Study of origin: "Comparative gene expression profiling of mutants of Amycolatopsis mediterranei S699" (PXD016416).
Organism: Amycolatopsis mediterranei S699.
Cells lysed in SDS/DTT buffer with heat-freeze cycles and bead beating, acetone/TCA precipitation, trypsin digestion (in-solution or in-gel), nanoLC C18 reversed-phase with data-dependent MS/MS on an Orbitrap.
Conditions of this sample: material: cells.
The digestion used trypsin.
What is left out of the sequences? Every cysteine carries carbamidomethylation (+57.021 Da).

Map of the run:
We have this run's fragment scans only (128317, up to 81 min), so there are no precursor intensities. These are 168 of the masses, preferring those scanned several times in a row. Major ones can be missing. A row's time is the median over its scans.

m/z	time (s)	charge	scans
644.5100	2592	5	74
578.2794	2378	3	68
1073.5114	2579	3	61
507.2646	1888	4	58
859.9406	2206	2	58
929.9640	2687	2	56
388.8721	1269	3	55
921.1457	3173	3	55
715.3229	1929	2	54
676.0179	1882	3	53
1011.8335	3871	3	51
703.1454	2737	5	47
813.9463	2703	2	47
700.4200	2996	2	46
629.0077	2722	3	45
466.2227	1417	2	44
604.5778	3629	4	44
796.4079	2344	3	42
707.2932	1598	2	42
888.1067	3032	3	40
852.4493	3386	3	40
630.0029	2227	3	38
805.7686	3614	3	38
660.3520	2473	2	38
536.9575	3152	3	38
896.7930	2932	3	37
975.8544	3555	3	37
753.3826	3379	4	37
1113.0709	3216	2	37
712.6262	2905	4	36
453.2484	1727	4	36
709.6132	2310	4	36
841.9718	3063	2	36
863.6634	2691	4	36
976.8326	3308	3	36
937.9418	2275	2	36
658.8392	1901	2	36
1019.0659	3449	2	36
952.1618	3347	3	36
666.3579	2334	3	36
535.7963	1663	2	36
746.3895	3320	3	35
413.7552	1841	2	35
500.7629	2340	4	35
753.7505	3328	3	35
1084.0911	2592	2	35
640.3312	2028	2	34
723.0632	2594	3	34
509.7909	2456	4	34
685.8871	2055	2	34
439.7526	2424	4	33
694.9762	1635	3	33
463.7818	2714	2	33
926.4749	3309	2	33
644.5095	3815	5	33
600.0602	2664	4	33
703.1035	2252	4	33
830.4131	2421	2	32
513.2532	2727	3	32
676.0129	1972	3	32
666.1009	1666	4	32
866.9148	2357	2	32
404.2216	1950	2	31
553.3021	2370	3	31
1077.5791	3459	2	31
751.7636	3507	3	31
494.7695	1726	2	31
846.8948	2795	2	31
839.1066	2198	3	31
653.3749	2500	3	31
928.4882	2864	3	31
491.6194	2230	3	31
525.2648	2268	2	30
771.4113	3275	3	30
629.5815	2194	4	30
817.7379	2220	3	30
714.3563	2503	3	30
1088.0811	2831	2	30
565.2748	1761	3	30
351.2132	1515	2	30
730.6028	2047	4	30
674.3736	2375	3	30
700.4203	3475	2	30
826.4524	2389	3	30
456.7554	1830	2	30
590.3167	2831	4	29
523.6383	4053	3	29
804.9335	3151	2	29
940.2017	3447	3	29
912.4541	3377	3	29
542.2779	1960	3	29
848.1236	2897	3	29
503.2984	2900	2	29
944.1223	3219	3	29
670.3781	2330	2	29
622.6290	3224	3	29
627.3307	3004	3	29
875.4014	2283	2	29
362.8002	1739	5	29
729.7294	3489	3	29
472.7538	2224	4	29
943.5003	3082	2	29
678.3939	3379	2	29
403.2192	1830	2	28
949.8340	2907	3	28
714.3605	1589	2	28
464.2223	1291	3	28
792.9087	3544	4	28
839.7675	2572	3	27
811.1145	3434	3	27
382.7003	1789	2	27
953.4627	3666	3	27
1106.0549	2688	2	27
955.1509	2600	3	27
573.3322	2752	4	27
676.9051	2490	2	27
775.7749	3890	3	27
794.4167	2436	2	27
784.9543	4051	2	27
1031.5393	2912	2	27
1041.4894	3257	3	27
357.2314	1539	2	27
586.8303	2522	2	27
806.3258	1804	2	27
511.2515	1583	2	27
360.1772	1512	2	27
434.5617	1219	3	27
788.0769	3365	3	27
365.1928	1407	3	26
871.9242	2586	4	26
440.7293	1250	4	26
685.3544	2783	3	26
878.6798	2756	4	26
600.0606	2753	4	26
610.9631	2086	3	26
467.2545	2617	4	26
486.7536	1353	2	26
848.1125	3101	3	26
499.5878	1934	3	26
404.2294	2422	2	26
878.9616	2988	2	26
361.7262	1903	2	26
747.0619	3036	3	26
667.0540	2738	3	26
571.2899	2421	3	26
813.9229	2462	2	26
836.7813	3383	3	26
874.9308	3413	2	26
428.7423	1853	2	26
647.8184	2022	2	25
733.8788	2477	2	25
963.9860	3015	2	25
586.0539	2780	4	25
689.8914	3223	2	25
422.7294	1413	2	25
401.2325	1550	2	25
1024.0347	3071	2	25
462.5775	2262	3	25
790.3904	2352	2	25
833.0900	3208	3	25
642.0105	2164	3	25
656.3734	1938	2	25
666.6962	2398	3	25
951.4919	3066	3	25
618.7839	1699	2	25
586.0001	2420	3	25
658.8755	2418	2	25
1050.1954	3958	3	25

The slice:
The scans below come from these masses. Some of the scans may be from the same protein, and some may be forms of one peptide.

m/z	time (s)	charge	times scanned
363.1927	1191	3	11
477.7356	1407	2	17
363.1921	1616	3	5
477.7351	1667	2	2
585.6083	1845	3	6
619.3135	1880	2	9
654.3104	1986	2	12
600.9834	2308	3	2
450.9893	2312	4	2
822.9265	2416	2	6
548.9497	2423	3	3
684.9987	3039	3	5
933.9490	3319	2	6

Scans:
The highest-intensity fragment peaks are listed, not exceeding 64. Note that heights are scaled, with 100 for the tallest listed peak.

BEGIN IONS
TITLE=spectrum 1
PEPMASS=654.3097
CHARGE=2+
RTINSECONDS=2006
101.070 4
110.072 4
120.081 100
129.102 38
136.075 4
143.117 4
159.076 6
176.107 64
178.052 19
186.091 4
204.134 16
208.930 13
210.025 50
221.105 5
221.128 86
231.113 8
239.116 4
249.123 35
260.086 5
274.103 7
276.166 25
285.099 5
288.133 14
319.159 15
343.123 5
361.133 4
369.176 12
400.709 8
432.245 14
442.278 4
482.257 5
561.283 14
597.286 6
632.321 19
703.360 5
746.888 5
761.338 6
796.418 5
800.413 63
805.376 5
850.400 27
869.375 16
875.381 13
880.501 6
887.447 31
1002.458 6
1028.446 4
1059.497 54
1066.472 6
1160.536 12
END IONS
Explained peaks: Imm-F 120.081, a2 221.128, y8 800.413, y11 1059.497, y1-H2O 129.102, b2 249.123, y9 887.447, y6 632.321, y2 204.134, y3 319.159, b3-H2O 288.133, y5 561.283, y4 432.245, int PAAE 369.176, y12 1160.536, y8(2+) 400.709, b2-H2O 231.113, int TGD 274.103, y10 1002.458, int PAAEID 597.286, int TG 159.076, int GDS 260.086, y7 703.360, int PAAEI 482.257, int TGDS 361.133
Top candidate: FTGDSPAAEIDGK - very high
Source protein: Phosphatase (RAM_47580, A0A9R0UFK4)

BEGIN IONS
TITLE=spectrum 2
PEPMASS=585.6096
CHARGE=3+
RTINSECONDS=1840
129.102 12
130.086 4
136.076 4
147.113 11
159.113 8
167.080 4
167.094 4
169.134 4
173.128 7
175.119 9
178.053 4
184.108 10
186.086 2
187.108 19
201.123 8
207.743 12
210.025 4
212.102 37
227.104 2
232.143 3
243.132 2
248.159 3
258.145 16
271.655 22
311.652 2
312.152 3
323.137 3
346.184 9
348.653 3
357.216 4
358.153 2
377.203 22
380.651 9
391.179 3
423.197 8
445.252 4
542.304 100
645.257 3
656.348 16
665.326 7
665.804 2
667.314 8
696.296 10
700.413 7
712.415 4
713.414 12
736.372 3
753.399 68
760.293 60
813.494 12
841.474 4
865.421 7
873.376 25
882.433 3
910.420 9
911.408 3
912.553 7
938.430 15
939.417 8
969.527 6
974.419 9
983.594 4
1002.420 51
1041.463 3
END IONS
Explained peaks: y5 542.304, y7 753.399, b6 760.293, b8 1002.420, int PN 212.102, b7 873.376, y7(2+) 377.203, y5(2+) 271.655, y6 656.348, int PN-CO 184.108, b6-CH4SO 696.296, b6(2+) 380.651, y3 346.184, y1 175.119, a8 974.419, y8-NH3 865.421, y4 445.252, y2 232.143, a3 391.179, y8 882.433, b5(2+) 323.137, y7-NH3 736.372, int PE 227.104, int IE 243.132
Top candidate: M[Oxidation]DRPEDIEPNPVNGR - very high
Source protein: Phosphatase (RAM_47580, A0A9R0UFK4)
Probable co-eluting peptide: SVAVINSVRPK, charge 2, m/z 585.35; its peaks: y1 147.113, b2 187.108, b3 258.145, b4 357.216, y6 700.413, y7 813.494, y9 983.594

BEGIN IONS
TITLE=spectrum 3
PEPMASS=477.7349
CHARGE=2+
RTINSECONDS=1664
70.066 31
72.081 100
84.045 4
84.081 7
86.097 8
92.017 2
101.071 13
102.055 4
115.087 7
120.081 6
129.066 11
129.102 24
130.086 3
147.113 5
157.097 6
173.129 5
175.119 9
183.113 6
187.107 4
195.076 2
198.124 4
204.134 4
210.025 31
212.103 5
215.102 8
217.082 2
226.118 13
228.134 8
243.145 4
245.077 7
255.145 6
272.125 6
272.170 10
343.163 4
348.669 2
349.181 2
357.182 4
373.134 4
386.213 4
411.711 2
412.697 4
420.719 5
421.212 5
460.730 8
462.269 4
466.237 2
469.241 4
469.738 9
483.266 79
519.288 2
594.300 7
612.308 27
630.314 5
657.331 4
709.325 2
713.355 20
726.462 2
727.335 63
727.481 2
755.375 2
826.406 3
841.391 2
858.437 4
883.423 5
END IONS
Explained peaks: Imm-V 72.081, y4 483.266, y6 727.335, Imm-P 70.066, y5 612.308, int GV-CO 129.102, a2 101.071, b2 129.066, y2 272.170, y1 175.119, b3 228.134, int VD 215.102, int DE 245.077, y5-H2O 594.300, int GV 157.097, int GVD 272.125, y2-NH3 255.145, int PN 212.103, y8 883.423, Imm-E 102.055, Imm-E-H2O 84.045, int VD-CO 187.107, b4 343.163, y3 386.213, y7 826.406, y6-H2O 709.325, int DE-CO 217.082, y4-NH3 466.237
Top candidate: AGVDEPNPR - very high
Source protein: Phosphatase (RAM_47580, A0A9R0UFK4)

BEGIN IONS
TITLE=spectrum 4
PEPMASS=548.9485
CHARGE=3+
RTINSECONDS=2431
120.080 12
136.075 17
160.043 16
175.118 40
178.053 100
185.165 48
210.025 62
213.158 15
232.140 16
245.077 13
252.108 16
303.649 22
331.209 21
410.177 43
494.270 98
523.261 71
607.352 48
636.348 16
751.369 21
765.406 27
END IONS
Explained peaks: y4 494.270, b5 523.261, y5 607.352, b4 410.177, y1 175.118, b7 751.369, y3 331.209, Imm-Y 136.075, b6 636.348, b2 252.108, y2 232.140, int DE 245.077
Top candidate: HNSALLDEGTLYVGR - very high
Source protein: Phosphatase (RAM_47580, A0A9R0UFK4)

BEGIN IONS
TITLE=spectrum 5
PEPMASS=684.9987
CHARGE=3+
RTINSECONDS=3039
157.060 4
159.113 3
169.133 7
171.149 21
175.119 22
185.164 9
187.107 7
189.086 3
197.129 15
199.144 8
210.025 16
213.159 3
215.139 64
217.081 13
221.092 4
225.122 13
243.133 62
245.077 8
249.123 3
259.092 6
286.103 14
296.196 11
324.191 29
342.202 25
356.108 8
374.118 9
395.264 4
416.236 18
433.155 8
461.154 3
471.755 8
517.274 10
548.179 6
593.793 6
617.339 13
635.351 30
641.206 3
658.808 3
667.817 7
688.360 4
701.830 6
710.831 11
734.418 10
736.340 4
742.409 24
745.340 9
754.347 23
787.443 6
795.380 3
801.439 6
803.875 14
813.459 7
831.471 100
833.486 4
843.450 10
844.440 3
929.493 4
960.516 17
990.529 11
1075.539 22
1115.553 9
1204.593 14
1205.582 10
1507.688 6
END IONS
Explained peaks: nothing assigned
Top candidate: none found

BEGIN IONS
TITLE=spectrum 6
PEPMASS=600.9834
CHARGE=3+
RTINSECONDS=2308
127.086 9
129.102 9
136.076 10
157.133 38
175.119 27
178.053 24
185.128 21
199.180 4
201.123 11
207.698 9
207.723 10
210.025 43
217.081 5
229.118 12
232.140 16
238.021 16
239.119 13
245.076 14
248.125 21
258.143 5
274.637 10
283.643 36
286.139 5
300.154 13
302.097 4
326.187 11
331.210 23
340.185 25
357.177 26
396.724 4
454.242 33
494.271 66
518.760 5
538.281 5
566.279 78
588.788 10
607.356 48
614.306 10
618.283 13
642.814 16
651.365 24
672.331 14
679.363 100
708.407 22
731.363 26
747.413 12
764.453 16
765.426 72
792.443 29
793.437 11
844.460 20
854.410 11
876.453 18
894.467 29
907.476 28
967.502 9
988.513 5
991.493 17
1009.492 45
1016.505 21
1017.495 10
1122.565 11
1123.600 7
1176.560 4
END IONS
Against scan 4, this peptide measures about 156.10 Da heavier. The peaks in common include that scan's y1, y2, y3, y4 and y5. Moved by the same mass: scan 4's b4 to 566.279 (b5 here), b5 to 679.363 (b6 here), b6 to 792.443 (b7 here), b7 to 907.476 (b8 here).
Explained peaks: b6 679.363, b5 566.279, y7 765.426, y4 494.271, y5 607.356, y9 1009.492, int AL-CO 157.133, b5(2+) 283.643, b8(2+) 454.242, y8 894.467, b7 792.443, b8 907.476, y1 175.119, b6(2+) 340.185, a6 651.365, y3 331.210, y6 708.407, b4(2+) 248.125, int AL 185.128, y8-H2O 876.453, y9-H2O 991.493, a7 764.453, y2 232.140, int DE 245.076, b4-H2O(2+) 239.119, int LD 229.118, y7-H2O 747.413, int LD-CO 201.123, y10 1122.565, b5-H2O(2+) 274.637, Imm-Y 136.076, b11-H2O(2+) 588.788, a5 538.281, int DE-CO 217.081, b9(2+) 518.760, b7(2+) 396.724, b11-H2O 1176.560, int DEG 302.097
Top candidate: RHNSALLDEGTLYVGR - very high
Source protein: Phosphatase (RAM_47580, A0A9R0UFK4)

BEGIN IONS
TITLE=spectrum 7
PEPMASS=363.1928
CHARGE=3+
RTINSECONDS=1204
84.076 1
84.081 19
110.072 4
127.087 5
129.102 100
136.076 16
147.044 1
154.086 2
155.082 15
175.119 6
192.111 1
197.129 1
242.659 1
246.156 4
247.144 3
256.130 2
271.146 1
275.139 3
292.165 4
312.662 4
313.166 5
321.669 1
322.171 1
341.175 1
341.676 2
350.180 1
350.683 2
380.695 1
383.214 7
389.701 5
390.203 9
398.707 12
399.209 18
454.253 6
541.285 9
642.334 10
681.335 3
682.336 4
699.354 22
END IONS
Explained peaks: y7 699.354, Imm-K-NH3 84.081, Imm-Y 136.076, y8(2+) 398.707, y6 642.334, y5 541.285, y3 383.214, y4 454.253, y1 175.119, y8-H2O(2+) 389.701, Imm-H 110.072, y2 246.156, b2 292.165, y6-H2O(2+) 312.662, b2-NH3 275.139, int PGT 256.130, y7(2+) 350.180, y5(2+) 271.146, y7-H2O(2+) 341.175, y6(2+) 321.669, y3(2+) 192.111
Top candidate: YKPGTSAHAR - very high
Source protein: Phosphatase (RAM_47580, A0A9R0UFK4)

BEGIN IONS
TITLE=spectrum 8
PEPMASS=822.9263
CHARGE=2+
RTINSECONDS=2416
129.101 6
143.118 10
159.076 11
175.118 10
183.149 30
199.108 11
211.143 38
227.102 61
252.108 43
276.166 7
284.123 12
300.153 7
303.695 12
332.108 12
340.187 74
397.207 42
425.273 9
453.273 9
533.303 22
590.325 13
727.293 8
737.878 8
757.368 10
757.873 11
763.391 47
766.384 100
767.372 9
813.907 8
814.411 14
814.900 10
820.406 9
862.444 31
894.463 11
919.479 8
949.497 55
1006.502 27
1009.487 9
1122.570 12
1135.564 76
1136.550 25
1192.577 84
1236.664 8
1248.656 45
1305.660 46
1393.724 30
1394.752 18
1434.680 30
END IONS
Relative to scan 6, the neutral mass is about 156.09 Da lighter. Recurring here: scan 6's y1, y8, y9 and y10.
Explained peaks: b2 252.108, y13 1393.724, p-NH3(2+) 814.411, y5-NH3 590.325, y10 1122.570, y8 894.463, y1 175.118, y9 1009.487, p-H2O(2+) 813.907
Top candidate: HNSALLDEGTLYVGR - high
Source protein: Phosphatase (RAM_47580, A0A9R0UFK4)

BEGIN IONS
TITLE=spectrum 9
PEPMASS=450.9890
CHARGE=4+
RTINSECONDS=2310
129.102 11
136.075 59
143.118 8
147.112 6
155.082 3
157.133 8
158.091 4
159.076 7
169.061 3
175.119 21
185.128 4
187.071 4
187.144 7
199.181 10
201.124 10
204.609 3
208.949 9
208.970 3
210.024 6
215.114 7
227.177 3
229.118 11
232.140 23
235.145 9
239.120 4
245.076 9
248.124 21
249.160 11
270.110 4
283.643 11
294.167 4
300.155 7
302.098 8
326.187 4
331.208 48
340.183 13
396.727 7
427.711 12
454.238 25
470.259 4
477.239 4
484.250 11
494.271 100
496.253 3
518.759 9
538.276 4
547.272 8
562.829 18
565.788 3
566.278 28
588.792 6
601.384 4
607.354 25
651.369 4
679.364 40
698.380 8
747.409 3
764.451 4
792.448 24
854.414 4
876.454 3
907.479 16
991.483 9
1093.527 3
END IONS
Same neutral mass as scan 6, at another charge and at about the same time. Recurring here: scan 6's b8, b8(2+), b9(2+), y1, y2, y3, y4 and y5.
Explained peaks: y4 494.271, Imm-Y 136.075, y3 331.208, b6 679.364, b5 566.278, b8(2+) 454.238, y5 607.354, b7 792.448, y2 232.140, b4(2+) 248.124, y1 175.119, b8 907.479, b6(2+) 340.183, b5(2+) 283.643, int LD 229.118, int LD-CO 201.124, int LL-CO 199.181, y9-H2O 991.483, b9(2+) 518.759, int DE 245.076, b10(2+) 547.272, int AL-CO 157.133, int DEG 302.098, y2-NH3 215.114, int SA 159.076, b7(2+) 396.727, b11-H2O(2+) 588.792, b2 294.167, b4-H2O(2+) 239.120, a6 651.369, a7 764.451, int AL 185.128, int EG 187.071, y1-NH3 158.091, y8-H2O 876.454, b3(2+) 204.609, b10 1093.527, y7-H2O 747.409, int EG-H2O 169.061, int LL 227.177
Top candidate: RHNSALLDEGTLYVGR - very high
Source protein: Phosphatase (RAM_47580, A0A9R0UFK4)

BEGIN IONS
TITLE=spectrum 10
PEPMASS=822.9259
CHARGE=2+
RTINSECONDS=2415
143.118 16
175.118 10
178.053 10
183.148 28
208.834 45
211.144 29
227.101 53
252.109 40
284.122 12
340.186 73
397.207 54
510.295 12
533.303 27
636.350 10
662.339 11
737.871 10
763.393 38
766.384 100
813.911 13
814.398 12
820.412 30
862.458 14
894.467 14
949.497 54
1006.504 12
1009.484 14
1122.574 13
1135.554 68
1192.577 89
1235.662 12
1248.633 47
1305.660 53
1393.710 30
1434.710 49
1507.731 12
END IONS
Same precursor as scan 8 and at about the same time. Recurring here: scan 8's b2, y1, y8, y9, y10 and y13.
Explained peaks: b2 252.109, y13 1393.710, y8 894.467, y9 1009.484, p-H2O(2+) 813.911, y10 1122.574, y11 1235.662, p-NH3(2+) 814.398, b6 636.350, y1 175.118
Top candidate: HNSALLDEGTLYVGR - high
Source protein: Phosphatase (RAM_47580, A0A9R0UFK4)

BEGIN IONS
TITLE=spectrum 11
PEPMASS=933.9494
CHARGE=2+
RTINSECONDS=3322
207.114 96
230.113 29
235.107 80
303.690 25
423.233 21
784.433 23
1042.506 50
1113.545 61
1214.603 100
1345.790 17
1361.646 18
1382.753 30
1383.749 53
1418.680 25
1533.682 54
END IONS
Explained peaks: y10 1214.603, a2 207.114, b2 235.107, y9 1113.545, y8 1042.506, y12 1418.680, y6 784.433, y3 423.233
Top candidate: SFVDGFTAEEVYVFTR - high
Source protein: Phosphatase (RAM_47580, A0A9R0UFK4)

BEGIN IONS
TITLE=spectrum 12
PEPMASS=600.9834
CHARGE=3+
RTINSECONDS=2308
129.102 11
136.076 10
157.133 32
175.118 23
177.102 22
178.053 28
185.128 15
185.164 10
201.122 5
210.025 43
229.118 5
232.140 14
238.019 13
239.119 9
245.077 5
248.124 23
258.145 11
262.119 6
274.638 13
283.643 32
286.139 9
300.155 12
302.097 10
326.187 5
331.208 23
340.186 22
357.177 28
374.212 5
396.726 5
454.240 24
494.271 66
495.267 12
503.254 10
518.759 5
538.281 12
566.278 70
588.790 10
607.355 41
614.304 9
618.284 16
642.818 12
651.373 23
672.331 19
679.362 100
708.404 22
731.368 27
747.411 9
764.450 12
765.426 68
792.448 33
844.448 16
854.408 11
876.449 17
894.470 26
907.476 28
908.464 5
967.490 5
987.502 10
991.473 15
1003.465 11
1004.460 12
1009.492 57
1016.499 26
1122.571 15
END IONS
The same precursor as scan 6 and at about the same time. The peaks in common include scan 6's y3, y4, y5, y6, y7, y8, y9 and y10.
Explained peaks: b6 679.362, b5 566.278, y7 765.426, y4 494.271, y9 1009.492, y5 607.355, b7 792.448, b5(2+) 283.643, int AL-CO 157.133, b8 907.476, y8 894.470, b8(2+) 454.240, y3 331.208, b4(2+) 248.124, y1 175.118, y6 708.404, b6(2+) 340.186, y8-H2O 876.449, y9-H2O 991.473, y10 1122.571, int AL 185.128, y2 232.140, b5-H2O(2+) 274.638, a7 764.450, a5 538.281, Imm-Y 136.076, int DEG 302.097, b11-H2O(2+) 588.790, y7-H2O 747.411, b4-H2O(2+) 239.119, y7-H2O(2+) 374.212, int DE 245.077, int LD 229.118, b7(2+) 396.726, int LD-CO 201.122, b9(2+) 518.759
Top candidate: RHNSALLDEGTLYVGR - very high
Source protein: Phosphatase (RAM_47580, A0A9R0UFK4)

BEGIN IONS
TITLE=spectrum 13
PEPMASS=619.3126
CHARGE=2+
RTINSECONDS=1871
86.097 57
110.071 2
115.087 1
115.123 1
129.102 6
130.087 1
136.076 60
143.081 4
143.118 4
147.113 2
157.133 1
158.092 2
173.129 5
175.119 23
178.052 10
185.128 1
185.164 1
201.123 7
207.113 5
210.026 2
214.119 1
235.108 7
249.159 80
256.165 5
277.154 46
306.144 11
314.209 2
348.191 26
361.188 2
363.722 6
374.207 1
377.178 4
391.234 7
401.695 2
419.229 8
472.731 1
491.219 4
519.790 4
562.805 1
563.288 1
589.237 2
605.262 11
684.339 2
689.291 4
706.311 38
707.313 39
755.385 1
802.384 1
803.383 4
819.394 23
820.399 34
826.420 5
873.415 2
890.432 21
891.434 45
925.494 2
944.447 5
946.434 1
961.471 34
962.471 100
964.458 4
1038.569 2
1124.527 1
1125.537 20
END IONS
Explained peaks: a2 249.159, Imm-Y 136.076, Imm-L/I 86.097, b2 277.154, y6 706.311, y9 961.471, b3 348.191, y7 819.394, y1 175.119, y8 890.432, y5 605.262, int YAA 306.144, b4 419.229, int YA 235.108, a4 391.234, y9-NH3 944.447, int YA-CO 207.113, int AAL 256.165, y4 491.219, int AA 143.081, y3 377.178, y1-NH3 158.092, int AL-CO 157.133, int AL 185.128, y10 1124.527, int AA-CO 115.087
Top candidate: IYAALTNNSDR - very high
Source protein: Phosphatase (RAM_47580, A0A9R0UFK4)

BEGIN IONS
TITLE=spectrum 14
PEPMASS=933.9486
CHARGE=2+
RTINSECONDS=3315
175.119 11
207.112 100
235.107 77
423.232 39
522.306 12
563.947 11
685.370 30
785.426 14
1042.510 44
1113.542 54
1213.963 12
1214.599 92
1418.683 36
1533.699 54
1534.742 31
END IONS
The same precursor as scan 11 and at about the same time. Shared peaks include scan 11's b2, y3, y8, y9, y10 and y12.
Explained peaks: a2 207.112, y10 1214.599, b2 235.107, y13 1533.699, y9 1113.542, y8 1042.510, y3 423.232, y12 1418.683, y5 685.370, y4 522.306, y1 175.119
Top candidate: SFVDGFTAEEVYVFTR - very high
Source protein: Phosphatase (RAM_47580, A0A9R0UFK4)

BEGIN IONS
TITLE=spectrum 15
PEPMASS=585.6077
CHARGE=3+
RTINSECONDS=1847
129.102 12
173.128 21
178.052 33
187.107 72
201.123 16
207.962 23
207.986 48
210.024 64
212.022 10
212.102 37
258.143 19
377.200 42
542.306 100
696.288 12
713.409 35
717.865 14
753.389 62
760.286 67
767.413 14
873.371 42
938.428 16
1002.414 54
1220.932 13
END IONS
The same precursor as scan 2 and at about the same time. Recurring here: that scan's b6, b7, b8, y5, y7 and y7(2+).
Explained peaks: y5 542.306, b6 760.286, y7 753.389, b8 1002.414, b7 873.371, y7(2+) 377.200, int PN 212.102, b6-CH4SO 696.288
Top candidate: M[Oxidation]DRPEDIEPNPVNGR - high
Source protein: Phosphatase (RAM_47580, A0A9R0UFK4)

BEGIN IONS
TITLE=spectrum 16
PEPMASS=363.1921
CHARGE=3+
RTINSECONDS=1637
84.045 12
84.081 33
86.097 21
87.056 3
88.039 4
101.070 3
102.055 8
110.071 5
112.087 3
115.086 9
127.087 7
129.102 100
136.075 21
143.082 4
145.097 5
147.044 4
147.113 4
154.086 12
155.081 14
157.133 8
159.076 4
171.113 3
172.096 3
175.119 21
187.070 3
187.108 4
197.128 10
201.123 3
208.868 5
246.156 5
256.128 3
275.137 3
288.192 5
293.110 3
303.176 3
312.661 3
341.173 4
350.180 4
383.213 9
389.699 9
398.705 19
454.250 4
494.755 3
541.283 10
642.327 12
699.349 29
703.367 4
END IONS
Same precursor as scan 7, but 7 min later. The peaks in common include that scan's y2, y3, y4, y5, y6, y7, y7(2+) and y8(2+).
Explained peaks: Imm-K-NH3 84.081, y7 699.349, y1 175.119, Imm-Y 136.075, y8(2+) 398.705, y6 642.327, y5 541.283, y3 383.213, y8-H2O(2+) 389.699, Imm-H 110.071, y2 246.156, y4 454.250, y7(2+) 350.180, y7-H2O(2+) 341.173, y6-H2O(2+) 312.661, int PGT 256.128, b2-NH3 275.137, Imm-R-NH3 112.087
Top candidate: YKPGTSAHAR - very high
Source protein: Phosphatase (RAM_47580, A0A9R0UFK4)

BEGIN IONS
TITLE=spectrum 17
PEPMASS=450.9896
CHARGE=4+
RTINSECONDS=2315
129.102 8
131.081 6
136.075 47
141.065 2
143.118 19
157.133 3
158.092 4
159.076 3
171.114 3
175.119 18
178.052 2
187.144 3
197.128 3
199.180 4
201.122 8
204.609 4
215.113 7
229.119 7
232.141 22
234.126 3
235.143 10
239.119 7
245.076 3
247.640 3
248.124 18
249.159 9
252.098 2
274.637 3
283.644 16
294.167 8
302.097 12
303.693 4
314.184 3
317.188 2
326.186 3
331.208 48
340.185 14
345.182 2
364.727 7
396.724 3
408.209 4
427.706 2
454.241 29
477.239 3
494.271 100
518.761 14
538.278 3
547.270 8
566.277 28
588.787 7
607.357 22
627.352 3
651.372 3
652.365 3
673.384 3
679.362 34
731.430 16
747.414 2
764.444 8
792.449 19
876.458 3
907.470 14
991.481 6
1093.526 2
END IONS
Same neutral mass as scan 6, in a different charge state and at about the same time. Shared peaks include scan 6's b8, b8(2+), b9(2+), y1, y2, y3, y4 and y5.
Explained peaks: y4 494.271, y3 331.208, Imm-Y 136.075, b6 679.362, b8(2+) 454.241, b5 566.277, y2 232.141, y5 607.357, b7 792.449, y1 175.119, b4(2+) 248.124, b5(2+) 283.644, b8 907.470, b6(2+) 340.185, b9(2+) 518.761, int DEG 302.097, b10(2+) 547.270, b2 294.167, int LD-CO 201.122, y2-NH3 215.113, int LD 229.119, b4-H2O(2+) 239.119, b11-H2O(2+) 588.787, int SA-CO 131.081, y9-H2O 991.481, y1-NH3 158.092, b3(2+) 204.609, b3 408.209, b5-H2O(2+) 274.637, int SA 159.076, y3-NH3 314.184, int DE 245.076, y8-H2O 876.458, b4-H2O 477.239, y4(2+) 247.640, b7(2+) 396.724, int SA-H2O 141.065, y7-H2O 747.414, b10 1093.526
Top candidate: RHNSALLDEGTLYVGR - very high
Source protein: Phosphatase (RAM_47580, A0A9R0UFK4)

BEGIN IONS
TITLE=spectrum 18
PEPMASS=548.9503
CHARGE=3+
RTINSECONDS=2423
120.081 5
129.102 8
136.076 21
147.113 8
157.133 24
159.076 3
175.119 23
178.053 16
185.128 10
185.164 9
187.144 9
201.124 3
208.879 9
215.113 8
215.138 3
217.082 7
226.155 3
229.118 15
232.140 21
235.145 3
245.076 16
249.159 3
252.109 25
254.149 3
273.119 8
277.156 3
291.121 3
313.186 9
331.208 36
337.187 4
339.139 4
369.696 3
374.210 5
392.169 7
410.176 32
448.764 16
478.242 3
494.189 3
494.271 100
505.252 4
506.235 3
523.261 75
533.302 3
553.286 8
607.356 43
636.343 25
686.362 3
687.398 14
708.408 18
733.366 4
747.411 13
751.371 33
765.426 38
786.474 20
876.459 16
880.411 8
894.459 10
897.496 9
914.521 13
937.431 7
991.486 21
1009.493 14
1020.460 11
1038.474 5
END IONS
Same precursor as scan 4 and at about the same time. Recurring here: that scan's b5, b6, b7, y1, y2, y3, y4 and y5.
Explained peaks: y4 494.271, b5 523.261, y5 607.356, y7 765.426, y3 331.208, b7 751.371, b4 410.176, b2 252.109, b6 636.343, int AL-CO 157.133, y1 175.119, y2 232.140, y9-H2O 991.486, Imm-Y 136.076, y6 708.408, y8-H2O 876.459, int DE 245.076, int LD 229.118, y9 1009.493, y7-H2O 747.411, b10-H2O 1020.460, int AL 185.128, y8 894.459, int TL-CO 187.144, b8 880.411, y2-NH3 215.113, y10-NH3(2+) 553.286, int NSA 273.119, int DE-CO 217.082, b9 937.431, b4-H2O 392.169, y7-H2O(2+) 374.210, b10 1038.474, b3 339.139, b7-H2O 733.366, y9(2+) 505.252, int TL 215.138, int SA 159.076, int LY-CO 249.159, int LY 277.156, b5-NH3 506.235, int LD-CO 201.124
Top candidate: HNSALLDEGTLYVGR - very high
Source protein: Phosphatase (RAM_47580, A0A9R0UFK4)

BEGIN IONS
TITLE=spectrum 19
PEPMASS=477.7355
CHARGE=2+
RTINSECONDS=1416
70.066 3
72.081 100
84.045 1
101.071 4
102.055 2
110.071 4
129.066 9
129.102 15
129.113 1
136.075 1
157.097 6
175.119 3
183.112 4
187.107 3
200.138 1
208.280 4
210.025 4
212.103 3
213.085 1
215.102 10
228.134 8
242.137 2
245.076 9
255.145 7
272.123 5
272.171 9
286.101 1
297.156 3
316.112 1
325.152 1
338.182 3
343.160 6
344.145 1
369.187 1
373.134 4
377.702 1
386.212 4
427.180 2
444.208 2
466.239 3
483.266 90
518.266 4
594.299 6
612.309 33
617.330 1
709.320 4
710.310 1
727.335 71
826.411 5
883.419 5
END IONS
The same precursor as scan 3, but 4 min earlier. Recurring here: scan 3's y1, y2, y3, y4, y5, y6, y7 and y8.
Explained peaks: Imm-V 72.081, y4 483.266, y6 727.335, y5 612.309, int GV-CO 129.102, int VD 215.102, int DE 245.076, b2 129.066, y2 272.171, b3 228.134, y2-NH3 255.145, y5-H2O 594.299, b4 343.160, int GV 157.097, y7 826.411, int GVD 272.123, y8 883.419, a2 101.071, y6-H2O 709.320, y3 386.212, int VD-CO 187.107, Imm-P 70.066, y4-NH3 466.239, y1 175.119, int PN 212.103, Imm-E 102.055, y4(2+) 242.137, a3 200.138, int VDE 344.145, Imm-R 129.113, b4-H2O 325.152, y3-NH3 369.187, y6-NH3 710.310, Imm-E-H2O 84.045
Top candidate: AGVDEPNPR - very high
Source protein: Phosphatase (RAM_47580, A0A9R0UFK4)

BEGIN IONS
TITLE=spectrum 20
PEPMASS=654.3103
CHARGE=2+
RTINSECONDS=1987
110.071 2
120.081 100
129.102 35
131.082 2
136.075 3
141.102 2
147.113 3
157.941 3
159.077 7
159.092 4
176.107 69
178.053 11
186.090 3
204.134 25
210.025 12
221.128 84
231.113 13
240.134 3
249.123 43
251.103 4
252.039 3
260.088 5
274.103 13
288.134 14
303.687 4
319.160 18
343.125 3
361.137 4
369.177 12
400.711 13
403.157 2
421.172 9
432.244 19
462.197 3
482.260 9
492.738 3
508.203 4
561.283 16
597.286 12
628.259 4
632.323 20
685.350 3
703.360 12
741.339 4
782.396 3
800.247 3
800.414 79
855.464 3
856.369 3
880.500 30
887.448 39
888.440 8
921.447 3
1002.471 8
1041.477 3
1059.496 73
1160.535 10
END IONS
The same precursor as scan 1 and at about the same time. Recurring here: that scan's y6, y7, y8, y8(2+), y9, y10, y11 and y12.
Explained peaks: Imm-F 120.081, a2 221.128, y8 800.414, y11 1059.496, b2 249.123, y9 887.448, y1-H2O 129.102, y2 204.134, y6 632.323, y4 432.244, y3 319.160, y5 561.283, b3-H2O 288.134, y8(2+) 400.711, int TGD 274.103, b2-H2O 231.113, int PAAEID 597.286, y7 703.360, int PAAE 369.177, y12 1160.535, b4 421.172, int PAAEI 482.260, y10 1002.471, int TG 159.077, int GDS 260.088, b5 508.203, int TGDS 361.137, y8-H2O 782.396, y7-H2O 685.350, y1 147.113, y11-H2O 1041.477, int PAA 240.134, y10-H2O(2+) 492.738, b4-H2O 403.157, int TG-CO 131.082
Top candidate: FTGDSPAAEIDGK - very high
Source protein: Phosphatase (RAM_47580, A0A9R0UFK4)

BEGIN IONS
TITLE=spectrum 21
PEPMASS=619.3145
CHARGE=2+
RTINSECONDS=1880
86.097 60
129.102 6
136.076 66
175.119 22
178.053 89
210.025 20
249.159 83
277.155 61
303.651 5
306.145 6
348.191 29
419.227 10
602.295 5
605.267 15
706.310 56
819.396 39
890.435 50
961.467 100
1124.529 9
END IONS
The same precursor as scan 13 and at about the same time. Shared peaks include scan 13's b4, y1, y5, y6, y7, y8, y9 and y10.
Explained peaks: y9 961.467, a2 249.159, Imm-Y 136.076, b2 277.155, Imm-L/I 86.097, y6 706.310, y8 890.435, y7 819.396, b3 348.191, y1 175.119, y5 605.267, b4 419.227, y10 1124.529, int YAA 306.145
Top candidate: IYAALTNNSDR - very high
Source protein: Phosphatase (RAM_47580, A0A9R0UFK4)

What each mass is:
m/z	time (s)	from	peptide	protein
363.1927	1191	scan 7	YKPGTSAHAR	Phosphatase (A0A9R0UFK4)
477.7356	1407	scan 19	AGVDEPNPR	Phosphatase (A0A9R0UFK4)
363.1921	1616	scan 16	YKPGTSAHAR	Phosphatase (A0A9R0UFK4)
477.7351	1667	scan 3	AGVDEPNPR	Phosphatase (A0A9R0UFK4)
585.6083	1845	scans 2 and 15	M[Oxidation]DRPEDIEPNPVNGR	Phosphatase (A0A9R0UFK4)
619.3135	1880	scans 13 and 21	IYAALTNNSDR	Phosphatase (A0A9R0UFK4)
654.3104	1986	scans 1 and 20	FTGDSPAAEIDGK	Phosphatase (A0A9R0UFK4)
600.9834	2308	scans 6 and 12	RHNSALLDEGTLYVGR	Phosphatase (A0A9R0UFK4)
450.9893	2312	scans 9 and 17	RHNSALLDEGTLYVGR	Phosphatase (A0A9R0UFK4)
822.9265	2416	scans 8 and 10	HNSALLDEGTLYVGR	Phosphatase (A0A9R0UFK4)
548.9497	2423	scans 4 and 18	HNSALLDEGTLYVGR	Phosphatase (A0A9R0UFK4)
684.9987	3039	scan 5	unknown	-
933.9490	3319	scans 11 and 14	SFVDGFTAEEVYVFTR	Phosphatase (A0A9R0UFK4)

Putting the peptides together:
- Scans 1, 2, 3, 4, 6, 7, 8, 9, 10, 11, 12, 13, 14, 15, 16, 17, 18, 19, 20 and 21: 8 peptides of Phosphatase (RAM_47580, A0A9R0UFK4). These scans cover residues 394-432, 456-471, 482-507 and 513-521 of its 688 residues.